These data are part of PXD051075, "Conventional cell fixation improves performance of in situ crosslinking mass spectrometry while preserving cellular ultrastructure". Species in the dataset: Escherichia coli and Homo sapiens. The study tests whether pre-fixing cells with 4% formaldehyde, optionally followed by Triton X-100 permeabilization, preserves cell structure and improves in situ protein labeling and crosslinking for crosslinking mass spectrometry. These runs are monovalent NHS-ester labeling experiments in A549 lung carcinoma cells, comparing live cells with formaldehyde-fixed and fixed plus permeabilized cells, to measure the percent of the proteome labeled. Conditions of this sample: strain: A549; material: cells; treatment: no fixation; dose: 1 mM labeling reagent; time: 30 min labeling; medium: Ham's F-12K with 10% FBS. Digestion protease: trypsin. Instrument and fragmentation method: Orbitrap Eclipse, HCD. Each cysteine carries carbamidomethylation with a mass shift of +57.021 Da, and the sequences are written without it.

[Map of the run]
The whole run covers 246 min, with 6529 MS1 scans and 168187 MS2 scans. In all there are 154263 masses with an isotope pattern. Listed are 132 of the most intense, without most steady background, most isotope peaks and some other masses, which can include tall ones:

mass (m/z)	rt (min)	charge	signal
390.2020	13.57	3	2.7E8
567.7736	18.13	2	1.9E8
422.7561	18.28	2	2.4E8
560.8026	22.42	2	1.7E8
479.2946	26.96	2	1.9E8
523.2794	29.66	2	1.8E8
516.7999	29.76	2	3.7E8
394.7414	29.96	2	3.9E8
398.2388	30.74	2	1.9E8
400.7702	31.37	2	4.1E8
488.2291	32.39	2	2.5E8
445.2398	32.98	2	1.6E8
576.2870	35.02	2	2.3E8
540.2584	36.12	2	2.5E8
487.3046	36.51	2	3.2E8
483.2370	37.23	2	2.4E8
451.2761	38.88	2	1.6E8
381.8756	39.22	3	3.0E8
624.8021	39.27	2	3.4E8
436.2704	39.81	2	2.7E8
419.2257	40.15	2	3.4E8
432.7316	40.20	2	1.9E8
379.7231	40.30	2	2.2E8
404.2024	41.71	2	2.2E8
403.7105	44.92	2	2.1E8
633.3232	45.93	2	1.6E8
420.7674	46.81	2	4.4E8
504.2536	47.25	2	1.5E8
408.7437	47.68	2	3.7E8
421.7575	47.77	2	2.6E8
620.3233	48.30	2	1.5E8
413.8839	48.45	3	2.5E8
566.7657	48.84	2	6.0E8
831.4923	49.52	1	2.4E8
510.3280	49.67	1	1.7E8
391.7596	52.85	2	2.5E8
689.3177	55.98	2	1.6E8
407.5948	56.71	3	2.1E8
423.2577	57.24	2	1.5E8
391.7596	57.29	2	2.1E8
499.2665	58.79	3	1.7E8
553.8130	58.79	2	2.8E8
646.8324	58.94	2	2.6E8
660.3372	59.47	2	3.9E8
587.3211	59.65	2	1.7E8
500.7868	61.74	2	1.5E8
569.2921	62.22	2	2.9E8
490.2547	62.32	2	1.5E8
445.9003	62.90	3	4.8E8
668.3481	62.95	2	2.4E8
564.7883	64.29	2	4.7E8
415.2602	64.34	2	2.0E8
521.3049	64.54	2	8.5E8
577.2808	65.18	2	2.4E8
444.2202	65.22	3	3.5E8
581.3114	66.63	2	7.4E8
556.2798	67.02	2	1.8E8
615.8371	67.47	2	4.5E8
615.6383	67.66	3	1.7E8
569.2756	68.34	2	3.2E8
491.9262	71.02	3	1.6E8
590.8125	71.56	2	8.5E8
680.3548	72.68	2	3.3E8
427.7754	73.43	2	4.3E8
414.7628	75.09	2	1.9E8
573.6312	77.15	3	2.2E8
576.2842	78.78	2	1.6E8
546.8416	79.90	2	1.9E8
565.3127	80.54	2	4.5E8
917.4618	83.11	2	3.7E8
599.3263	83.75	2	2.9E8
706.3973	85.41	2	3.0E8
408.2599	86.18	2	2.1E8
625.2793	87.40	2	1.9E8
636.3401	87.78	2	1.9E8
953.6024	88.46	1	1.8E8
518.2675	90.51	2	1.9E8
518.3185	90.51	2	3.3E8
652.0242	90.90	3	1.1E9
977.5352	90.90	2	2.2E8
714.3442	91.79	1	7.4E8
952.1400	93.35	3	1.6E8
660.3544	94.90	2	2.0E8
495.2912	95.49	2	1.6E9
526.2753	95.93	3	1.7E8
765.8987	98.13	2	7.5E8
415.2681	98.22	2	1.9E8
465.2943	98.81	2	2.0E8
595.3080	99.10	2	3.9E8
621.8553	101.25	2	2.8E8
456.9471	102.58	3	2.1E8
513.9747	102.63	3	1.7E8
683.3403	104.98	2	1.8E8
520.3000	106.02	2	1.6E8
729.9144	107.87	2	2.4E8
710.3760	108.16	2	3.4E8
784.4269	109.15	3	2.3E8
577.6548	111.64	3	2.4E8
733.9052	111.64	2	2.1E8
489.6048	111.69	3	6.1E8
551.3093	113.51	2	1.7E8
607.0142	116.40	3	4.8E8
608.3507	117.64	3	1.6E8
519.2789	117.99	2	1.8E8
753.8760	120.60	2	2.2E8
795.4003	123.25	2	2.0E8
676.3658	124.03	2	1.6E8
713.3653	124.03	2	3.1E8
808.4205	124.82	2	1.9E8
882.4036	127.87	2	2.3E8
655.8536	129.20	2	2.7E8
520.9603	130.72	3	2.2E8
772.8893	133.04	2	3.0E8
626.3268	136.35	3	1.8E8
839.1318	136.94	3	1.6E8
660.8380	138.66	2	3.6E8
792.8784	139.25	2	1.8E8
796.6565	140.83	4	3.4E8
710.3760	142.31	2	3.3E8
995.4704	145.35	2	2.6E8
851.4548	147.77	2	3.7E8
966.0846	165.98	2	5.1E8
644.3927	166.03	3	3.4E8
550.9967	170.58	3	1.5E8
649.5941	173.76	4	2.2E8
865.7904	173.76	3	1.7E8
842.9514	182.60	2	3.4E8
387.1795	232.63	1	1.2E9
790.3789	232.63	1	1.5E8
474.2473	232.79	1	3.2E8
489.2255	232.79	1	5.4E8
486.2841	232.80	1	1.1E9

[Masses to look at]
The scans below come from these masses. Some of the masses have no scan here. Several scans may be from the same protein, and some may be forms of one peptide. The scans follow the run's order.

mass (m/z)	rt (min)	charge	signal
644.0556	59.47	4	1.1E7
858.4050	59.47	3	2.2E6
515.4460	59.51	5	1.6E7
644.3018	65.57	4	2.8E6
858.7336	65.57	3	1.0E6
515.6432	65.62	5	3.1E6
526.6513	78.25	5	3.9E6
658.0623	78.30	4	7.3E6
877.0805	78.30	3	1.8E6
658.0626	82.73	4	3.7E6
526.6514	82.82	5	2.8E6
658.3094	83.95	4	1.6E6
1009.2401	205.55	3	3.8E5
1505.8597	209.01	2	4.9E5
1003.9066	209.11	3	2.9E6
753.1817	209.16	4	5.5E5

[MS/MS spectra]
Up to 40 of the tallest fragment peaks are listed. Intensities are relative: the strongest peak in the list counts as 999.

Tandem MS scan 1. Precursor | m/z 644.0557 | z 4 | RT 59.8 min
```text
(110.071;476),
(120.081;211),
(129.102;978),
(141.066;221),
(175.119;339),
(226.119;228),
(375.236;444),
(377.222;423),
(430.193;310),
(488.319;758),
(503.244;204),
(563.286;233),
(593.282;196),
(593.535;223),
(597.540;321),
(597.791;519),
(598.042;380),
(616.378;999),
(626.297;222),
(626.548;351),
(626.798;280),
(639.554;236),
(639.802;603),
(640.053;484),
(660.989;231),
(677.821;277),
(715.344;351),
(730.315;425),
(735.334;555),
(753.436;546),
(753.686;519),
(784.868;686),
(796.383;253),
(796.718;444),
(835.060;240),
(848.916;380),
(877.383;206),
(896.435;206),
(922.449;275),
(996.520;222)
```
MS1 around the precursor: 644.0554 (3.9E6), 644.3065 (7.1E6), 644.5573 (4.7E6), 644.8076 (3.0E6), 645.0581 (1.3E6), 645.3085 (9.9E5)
Best match: ADKDYHFKVDNDENEHQLSLR
Confidence in the match: near certain, 99%
Ion assignments: [(616.378, "y5"), (488.319, "y4"), (784.868, "y13^2+"), (639.802, "prec-17^4+"), (735.334, "y12^2+"), (753.436, "y6"), (597.791, "y19^4+ iso1"), (753.686, "y18^3+"), (640.053, "prec-17^4+ iso1"), (110.071, "imm H"), (375.236, "y3"), (796.718, "y19^3+ iso1"), (730.315, "b6"), (377.222, "y6^2+"), (598.042, "y19^4+ iso2"), (848.916, "y14^2+"), (626.548, "y20^4+ iso1"), (715.344, "y17^3+"), (175.119, "y1"), (597.540, "y19^4+"), (430.193, "b4"), (626.798, "y20^4+ iso2"), (677.821, "y11^2+"), (922.449, "y15^2+"), (796.383, "y19^3+"), (639.554, "prec-18^4+"), (563.286, "y9^2+"), (660.989, "y16^3+"), (996.520, "y8"), (626.297, "y20^4+"), (120.081, "imm F"), (877.383, "b7"), (503.244, "b8^2+")]

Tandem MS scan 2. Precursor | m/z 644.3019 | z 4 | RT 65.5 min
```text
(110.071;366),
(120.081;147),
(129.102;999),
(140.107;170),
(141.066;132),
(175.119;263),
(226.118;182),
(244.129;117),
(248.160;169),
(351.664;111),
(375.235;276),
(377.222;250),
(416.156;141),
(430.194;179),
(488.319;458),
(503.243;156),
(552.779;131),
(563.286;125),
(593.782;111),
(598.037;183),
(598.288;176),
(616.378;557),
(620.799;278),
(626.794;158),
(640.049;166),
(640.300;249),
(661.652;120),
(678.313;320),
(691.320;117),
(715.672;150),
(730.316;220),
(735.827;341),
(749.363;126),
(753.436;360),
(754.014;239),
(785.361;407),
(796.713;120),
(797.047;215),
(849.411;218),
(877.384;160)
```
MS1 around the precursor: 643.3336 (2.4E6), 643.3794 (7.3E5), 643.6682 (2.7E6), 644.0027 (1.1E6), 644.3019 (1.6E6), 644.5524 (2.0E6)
Against scan 1, the neutral mass is about 0.98 Da heavier. Recurring here: that scan's b8^2+, y1, y3, y4, y5, y6, y6^2+ and y9^2+. Shifted by that mass, divided by the ion's charge: scan 1's y11^2+ to 678.313, y12^2+ to 735.827, y13^2+ to 785.361, y14^2+ to 849.411, y17^3+ to 715.672.
Best match: ADKDYHFKVDN[+0.9840]DENEHQLSLR
Confidence in the match: near certain, 98%
Ion assignments: [(616.378, "y5"), (488.319, "y4"), (785.361, "y13^2+"), (110.071, "imm H"), (753.436, "y6"), (735.827, "y12^2+"), (678.313, "y11^2+"), (620.799, "y10^2+"), (375.235, "y3"), (175.119, "y1"), (377.222, "y6^2+"), (640.300, "prec-17^4+ iso1"), (754.014, "y18^3+"), (730.316, "b6"), (849.411, "y14^2+"), (797.047, "y19^3+ iso1"), (430.194, "b4"), (640.049, "prec-17^4+"), (877.384, "b7"), (503.243, "b8^2+"), (715.672, "y17^3+"), (120.081, "imm F"), (416.156, "internal-DYH"), (552.779, "b9^2+"), (563.286, "y9^2+"), (796.713, "y19^3+"), (244.129, "internal-DK")]

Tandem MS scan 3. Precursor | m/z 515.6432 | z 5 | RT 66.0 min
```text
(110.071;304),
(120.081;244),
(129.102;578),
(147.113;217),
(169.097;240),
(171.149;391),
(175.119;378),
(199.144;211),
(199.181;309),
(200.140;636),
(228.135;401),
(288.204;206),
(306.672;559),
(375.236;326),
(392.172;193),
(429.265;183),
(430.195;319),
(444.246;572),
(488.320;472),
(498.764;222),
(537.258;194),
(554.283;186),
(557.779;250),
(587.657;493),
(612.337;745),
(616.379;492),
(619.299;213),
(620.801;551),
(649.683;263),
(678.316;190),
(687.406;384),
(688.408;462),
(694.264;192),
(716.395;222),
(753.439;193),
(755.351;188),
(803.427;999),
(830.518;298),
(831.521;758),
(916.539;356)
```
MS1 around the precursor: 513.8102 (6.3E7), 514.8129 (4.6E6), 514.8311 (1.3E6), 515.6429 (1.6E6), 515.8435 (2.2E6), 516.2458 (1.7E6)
Same neutral mass as scan 2, in a different charge state. Recurring here: scan 2's b4, y1, y3, y4, y5, y6, y10^2+ and y11^2+.
Best match: ADKDYHFKVDN[+0.9840]DENEHQLSLR
Confidence in the match: near certain, 98%
Ion assignments: [(620.801, "y10^2+"), (616.379, "y5"), (488.320, "y4"), (175.119, "y1"), (375.236, "y3"), (430.195, "b4"), (110.071, "imm H"), (120.081, "imm F"), (498.764, "y8^2+"), (288.204, "y2"), (753.439, "y6"), (678.316, "y11^2+"), (554.283, "y9-18^2+")]

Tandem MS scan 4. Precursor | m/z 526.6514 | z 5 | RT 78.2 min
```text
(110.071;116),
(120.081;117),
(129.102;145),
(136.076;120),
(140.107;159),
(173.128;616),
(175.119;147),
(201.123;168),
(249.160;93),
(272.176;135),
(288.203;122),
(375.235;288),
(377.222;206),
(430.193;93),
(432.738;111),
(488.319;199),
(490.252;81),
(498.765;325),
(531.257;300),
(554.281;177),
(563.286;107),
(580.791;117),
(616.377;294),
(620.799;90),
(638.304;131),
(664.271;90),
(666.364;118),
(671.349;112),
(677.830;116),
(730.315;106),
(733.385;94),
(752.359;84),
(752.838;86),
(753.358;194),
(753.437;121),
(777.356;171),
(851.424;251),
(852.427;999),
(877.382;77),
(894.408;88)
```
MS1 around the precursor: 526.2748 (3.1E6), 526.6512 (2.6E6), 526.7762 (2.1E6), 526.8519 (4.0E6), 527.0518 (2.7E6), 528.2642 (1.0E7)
Compared with scan 1, the neutral mass is about 56.03 Da heavier. The peaks in common include scan 1's b7, y1, y3, y4, y5, y6, y6^2+ and y9^2+. Moved by the same mass, divided by the ion's charge: scan 1's b8^2+ to 531.257.
Best match: ADKDYHFK[+56.0262]VDNDENEHQLSLR
Confidence in the match: very likely, 90%
Ion assignments: [(173.128, "internal-LS-28"), (498.765, "y8^2+"), (531.257, "b8^2+"), (616.377, "y5"), (375.235, "y3"), (377.222, "y6^2+"), (488.319, "y4"), (554.281, "y9-18^2+"), (201.123, "internal-LS"), (175.119, "y1"), (638.304, "b10^2+"), (288.203, "y2"), (753.437, "y6"), (136.076, "imm Y"), (120.081, "imm F"), (580.791, "b9^2+"), (110.071, "imm H"), (432.738, "y7-18^2+"), (563.286, "y9^2+"), (730.315, "b6"), (430.193, "b4"), (620.799, "y10^2+"), (752.838, "b12^2+"), (490.252, "y8-17^2+"), (877.382, "b7")]

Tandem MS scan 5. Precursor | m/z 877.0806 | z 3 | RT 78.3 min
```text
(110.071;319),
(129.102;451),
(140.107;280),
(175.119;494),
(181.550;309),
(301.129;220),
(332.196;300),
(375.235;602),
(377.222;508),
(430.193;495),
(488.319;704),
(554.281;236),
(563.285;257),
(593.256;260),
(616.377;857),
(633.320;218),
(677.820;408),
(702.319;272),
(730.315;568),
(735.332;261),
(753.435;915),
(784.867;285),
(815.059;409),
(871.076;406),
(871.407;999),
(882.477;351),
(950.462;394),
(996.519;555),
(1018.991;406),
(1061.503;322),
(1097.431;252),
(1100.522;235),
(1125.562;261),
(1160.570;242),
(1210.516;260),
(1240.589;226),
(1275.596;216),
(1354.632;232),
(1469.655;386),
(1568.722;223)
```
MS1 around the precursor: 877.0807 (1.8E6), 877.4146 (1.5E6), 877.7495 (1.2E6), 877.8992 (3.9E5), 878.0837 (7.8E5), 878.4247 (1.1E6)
The same neutral mass as scan 4, at another charge and at about the same time. Recurring here: that scan's b6, y1, y3, y4, y5, y6, y6^2+ and y9^2+.
Best match: ADKDYHFK[+56.0262]VDNDENEHQLSLR
Confidence in the match: very likely, 85%
Ion assignments: [(871.407, "prec-17^3+"), (753.435, "y6"), (616.377, "y5"), (488.319, "y4"), (375.235, "y3"), (730.315, "b6"), (996.519, "y8"), (377.222, "y6^2+"), (430.193, "b4"), (175.119, "y1"), (815.059, "y19^3+"), (677.820, "y11^2+"), (871.076, "prec-18^3+"), (1018.991, "y16^2+"), (950.462, "y15^2+"), (1469.655, "y12"), (882.477, "y7"), (1061.503, "b8"), (110.071, "imm H"), (332.196, "internal-FK[+56.0262]"), (784.867, "y13^2+"), (702.319, "a6"), (1125.562, "y9"), (735.332, "y12^2+"), (593.256, "b5"), (563.285, "y9^2+"), (1160.570, "b9"), (554.281, "y9-18^2+"), (1100.522, "y17^2+"), (1354.632, "y11"), (1240.589, "y10"), (1568.722, "y13"), (301.129, "internal-YH"), (1275.596, "b10")]

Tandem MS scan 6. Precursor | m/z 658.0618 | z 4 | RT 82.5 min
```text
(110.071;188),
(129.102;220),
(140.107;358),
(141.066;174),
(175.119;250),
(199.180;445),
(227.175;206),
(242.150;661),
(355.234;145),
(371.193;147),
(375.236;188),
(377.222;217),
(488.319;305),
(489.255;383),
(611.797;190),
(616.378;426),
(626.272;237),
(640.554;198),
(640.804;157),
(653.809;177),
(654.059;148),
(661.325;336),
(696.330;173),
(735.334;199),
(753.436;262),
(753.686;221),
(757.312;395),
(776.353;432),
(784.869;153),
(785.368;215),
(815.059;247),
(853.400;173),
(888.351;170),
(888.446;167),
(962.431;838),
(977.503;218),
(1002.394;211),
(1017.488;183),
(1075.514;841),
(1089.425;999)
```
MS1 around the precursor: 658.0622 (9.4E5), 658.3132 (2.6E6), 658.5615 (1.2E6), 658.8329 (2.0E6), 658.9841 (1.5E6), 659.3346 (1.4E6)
The same neutral mass as scan 5, at another charge, but 4 min later. A modification may sit on another residue here, which would move the fragments between the two sites. Recurring here: that scan's y3, y4, y5, y6, y6^2+, y12^2+, y13^2+ and y19^3+.
Best match: ADK[+56.0262]DYHFKVDNDENEHQLSLR
Confidence in the match: likely, 80%
Lower-ranked matches: ADKDYHFK[+56.0262]VDNDENEHQLSLR (long shot, 10%)
Ion assignments for the leading candidate: [(776.353, "y13-17^2+"), (616.378, "y5"), (488.319, "y4"), (753.436, "y6"), (175.119, "y1"), (815.059, "y19^3+"), (626.272, "b15^3+"), (753.686, "y18^3+"), (377.222, "y6^2+"), (785.368, "y13^2+ iso1"), (735.334, "y12^2+"), (611.797, "y10-18^2+"), (110.071, "imm H"), (375.236, "y3"), (653.809, "prec-17^4+"), (853.400, "y20^3+"), (784.869, "y13^2+"), (654.059, "prec-17^4+ iso1"), (371.193, "b3")]

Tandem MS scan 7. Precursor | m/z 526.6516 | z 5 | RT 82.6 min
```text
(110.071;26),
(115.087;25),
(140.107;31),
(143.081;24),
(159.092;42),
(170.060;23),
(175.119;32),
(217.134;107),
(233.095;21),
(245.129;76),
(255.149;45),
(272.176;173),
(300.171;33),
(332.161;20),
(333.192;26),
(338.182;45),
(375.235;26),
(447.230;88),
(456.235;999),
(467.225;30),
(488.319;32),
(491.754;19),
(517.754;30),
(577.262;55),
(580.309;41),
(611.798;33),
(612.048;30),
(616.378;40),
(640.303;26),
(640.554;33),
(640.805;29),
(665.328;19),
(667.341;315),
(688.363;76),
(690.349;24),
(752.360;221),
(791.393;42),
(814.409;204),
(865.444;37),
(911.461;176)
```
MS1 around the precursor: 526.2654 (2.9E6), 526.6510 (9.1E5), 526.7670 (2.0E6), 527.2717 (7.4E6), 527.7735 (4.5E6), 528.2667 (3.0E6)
Best match: ADK[+56.0262]DYHFKVDNDENEHQLSLR
Confidence in the match: long shot, 25%
Lower-ranked matches: ADKDYHFK[+56.0262]VDNDENEHQLSLR (long shot, 10%)
Ion assignments for the leading candidate: [(616.378, "y5"), (865.444, "y7-17"), (611.798, "y10-18^2+"), (488.319, "y4"), (175.119, "y1"), (375.235, "y3"), (110.071, "imm H")]

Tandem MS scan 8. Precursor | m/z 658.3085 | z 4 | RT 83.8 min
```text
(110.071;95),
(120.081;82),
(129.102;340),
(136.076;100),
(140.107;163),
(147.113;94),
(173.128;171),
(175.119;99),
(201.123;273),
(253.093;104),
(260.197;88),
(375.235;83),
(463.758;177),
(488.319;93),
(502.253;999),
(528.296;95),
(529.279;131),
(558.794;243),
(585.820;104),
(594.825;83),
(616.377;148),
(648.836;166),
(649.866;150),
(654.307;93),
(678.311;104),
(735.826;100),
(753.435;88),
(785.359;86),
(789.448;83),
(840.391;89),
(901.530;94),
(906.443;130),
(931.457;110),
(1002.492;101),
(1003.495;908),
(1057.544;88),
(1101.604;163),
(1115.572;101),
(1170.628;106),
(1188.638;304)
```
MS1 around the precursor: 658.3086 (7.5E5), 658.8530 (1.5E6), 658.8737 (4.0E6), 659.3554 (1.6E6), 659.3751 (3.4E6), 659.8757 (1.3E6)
Best match: no confident match

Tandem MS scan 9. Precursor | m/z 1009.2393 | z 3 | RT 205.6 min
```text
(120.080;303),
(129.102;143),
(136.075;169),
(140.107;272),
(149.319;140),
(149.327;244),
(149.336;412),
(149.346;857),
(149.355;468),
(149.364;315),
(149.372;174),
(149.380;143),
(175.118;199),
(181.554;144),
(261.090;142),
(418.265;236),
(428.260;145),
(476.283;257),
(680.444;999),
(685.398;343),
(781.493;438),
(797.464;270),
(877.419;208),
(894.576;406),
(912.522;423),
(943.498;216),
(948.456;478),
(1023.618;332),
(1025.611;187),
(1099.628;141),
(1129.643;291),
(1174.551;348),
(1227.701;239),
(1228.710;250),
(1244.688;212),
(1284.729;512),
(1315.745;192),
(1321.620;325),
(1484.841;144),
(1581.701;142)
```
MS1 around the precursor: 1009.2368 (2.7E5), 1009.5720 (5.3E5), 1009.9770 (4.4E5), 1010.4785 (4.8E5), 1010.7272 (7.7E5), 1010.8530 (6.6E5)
Best match: VTLATLK[+56.0262]M[+15.9949]SVQPTVSLGGFEITPPVVLR
Confidence in the match: long shot, 35%
Ion assignments: [(680.444, "y6"), (1284.729, "y12"), (781.493, "y7"), (912.522, "b8-18"), (894.576, "y8"), (1023.618, "y9"), (120.080, "imm F"), (1228.710, "y11 iso1"), (1227.701, "y11"), (1244.688, "b11"), (175.118, "y1"), (1484.841, "y14")]

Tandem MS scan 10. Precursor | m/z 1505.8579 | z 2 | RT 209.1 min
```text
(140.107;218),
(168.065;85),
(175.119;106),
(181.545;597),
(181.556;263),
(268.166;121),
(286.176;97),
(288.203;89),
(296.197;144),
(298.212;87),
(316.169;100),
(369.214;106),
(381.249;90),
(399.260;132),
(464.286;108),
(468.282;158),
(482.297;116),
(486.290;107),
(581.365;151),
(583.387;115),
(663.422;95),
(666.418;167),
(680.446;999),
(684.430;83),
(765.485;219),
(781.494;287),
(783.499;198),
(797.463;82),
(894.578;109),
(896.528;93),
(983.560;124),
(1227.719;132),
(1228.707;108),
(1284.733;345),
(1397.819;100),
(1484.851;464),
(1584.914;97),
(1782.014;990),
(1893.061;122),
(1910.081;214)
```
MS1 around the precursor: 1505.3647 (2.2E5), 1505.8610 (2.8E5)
Best match: VTLATLK[+56.0262]MSVQPTVSLGGFEITPPVVLR with an M+1 precursor
Confidence in the match: very likely, 90%
Ion assignments: [(680.446, "y6"), (1782.014, "y17"), (1484.851, "y14"), (1284.733, "y12"), (781.494, "y7"), (765.485, "b7-18"), (1910.081, "y18"), (783.499, "b7"), (468.282, "b5-18"), (581.365, "b6-18"), (296.197, "b3-18"), (399.260, "internal-TLK[+56.0262]"), (1227.719, "y11"), (983.560, "b9-18"), (1893.061, "y18-17"), (268.166, "internal-TLA-18"), (583.387, "y5"), (894.578, "y8"), (1228.707, "b11"), (486.290, "b5"), (175.119, "y1"), (1397.819, "y13"), (316.169, "internal-K[+56.0262]M"), (286.176, "internal-TLA"), (663.422, "y6-17"), (896.528, "b8-18"), (381.249, "internal-TLK[+56.0262]-18"), (288.203, "y2"), (298.212, "internal-LK[+56.0262]")]

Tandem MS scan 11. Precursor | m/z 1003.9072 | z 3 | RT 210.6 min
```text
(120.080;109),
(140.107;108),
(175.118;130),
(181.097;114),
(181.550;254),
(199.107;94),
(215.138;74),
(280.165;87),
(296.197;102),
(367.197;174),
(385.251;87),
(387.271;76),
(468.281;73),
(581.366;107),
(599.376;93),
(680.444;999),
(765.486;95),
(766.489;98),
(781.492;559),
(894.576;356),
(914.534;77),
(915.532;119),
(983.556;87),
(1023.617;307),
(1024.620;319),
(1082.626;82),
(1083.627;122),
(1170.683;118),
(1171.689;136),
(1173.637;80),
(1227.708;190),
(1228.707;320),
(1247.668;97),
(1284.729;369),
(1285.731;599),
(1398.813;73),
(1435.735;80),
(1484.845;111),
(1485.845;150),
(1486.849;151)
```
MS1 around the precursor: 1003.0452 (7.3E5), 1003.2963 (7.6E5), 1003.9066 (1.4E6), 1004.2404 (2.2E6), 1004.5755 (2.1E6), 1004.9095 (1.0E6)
Best match: VTLATLK[+56.0262]MSVQPTVSLGGFEITPPVVLR
Confidence in the match: very likely, 90%
Ion assignments: [(680.444, "y6"), (781.492, "y7"), (1284.729, "y12"), (894.576, "y8"), (1024.620, "y9 iso1"), (1023.617, "y9"), (1227.708, "y11"), (1486.849, "y14 iso2"), (1485.845, "y14 iso1"), (1171.689, "y10 iso1"), (175.118, "y1"), (1170.683, "y10"), (181.097, "internal-PT-18"), (1484.845, "y14"), (120.080, "imm F"), (581.366, "b6-18"), (296.197, "b3-18"), (765.486, "b7-18"), (199.107, "internal-PT"), (599.376, "b6"), (983.556, "b9-18"), (1082.626, "b10-18"), (914.534, "b8"), (387.271, "y3"), (215.138, "internal-TL"), (468.281, "b5-18")]

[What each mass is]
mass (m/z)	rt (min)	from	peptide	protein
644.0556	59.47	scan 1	ADKDYHFKVDNDENEHQLSLR	NPM1
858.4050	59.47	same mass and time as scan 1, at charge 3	ADKDYHFKVDNDENEHQLSLR	NPM1
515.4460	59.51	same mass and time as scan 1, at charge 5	ADKDYHFKVDNDENEHQLSLR	NPM1
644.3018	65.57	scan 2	ADKDYHFKVDN[+0.9840]DENEHQLSLR	NPM1
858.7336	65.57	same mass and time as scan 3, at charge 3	ADKDYHFKVDN[+0.9840]DENEHQLSLR	NPM1
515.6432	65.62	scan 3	ADKDYHFKVDN[+0.9840]DENEHQLSLR	NPM1
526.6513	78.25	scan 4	ADKDYHFK[+56.0262]VDNDENEHQLSLR	NPM1
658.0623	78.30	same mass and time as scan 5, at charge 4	ADKDYHFK[+56.0262]VDNDENEHQLSLR	NPM1
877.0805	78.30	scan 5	ADKDYHFK[+56.0262]VDNDENEHQLSLR	NPM1
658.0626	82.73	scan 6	ADK[+56.0262]DYHFKVDNDENEHQLSLR (site uncertain)	NPM1
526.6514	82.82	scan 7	ADK[+56.0262]DYHFKVDNDENEHQLSLR (only a guess)	NPM1, if the peptide is right
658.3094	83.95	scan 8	unlabelled	-
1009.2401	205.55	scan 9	VTLATLK[+56.0262]M[+15.9949]SVQPTVSLGGFEITPPVVLR (only a guess)	NPM1, if the peptide is right
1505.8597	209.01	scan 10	VTLATLK[+56.0262]MSVQPTVSLGGFEITPPVVLR with an M+1 precursor	NPM1
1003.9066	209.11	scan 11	VTLATLK[+56.0262]MSVQPTVSLGGFEITPPVVLR	NPM1
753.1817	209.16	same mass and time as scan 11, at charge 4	VTLATLK[+56.0262]MSVQPTVSLGGFEITPPVVLR	NPM1

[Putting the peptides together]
- Scans 1, 2, 3, 4, 5, 6, 10 and 11: 2 peptides of Nucleophosmin (NPM1, P06748). These scans cover residues 25-45 and 74-101 of its 294 residues. Scans 7 and 9 may belong here too.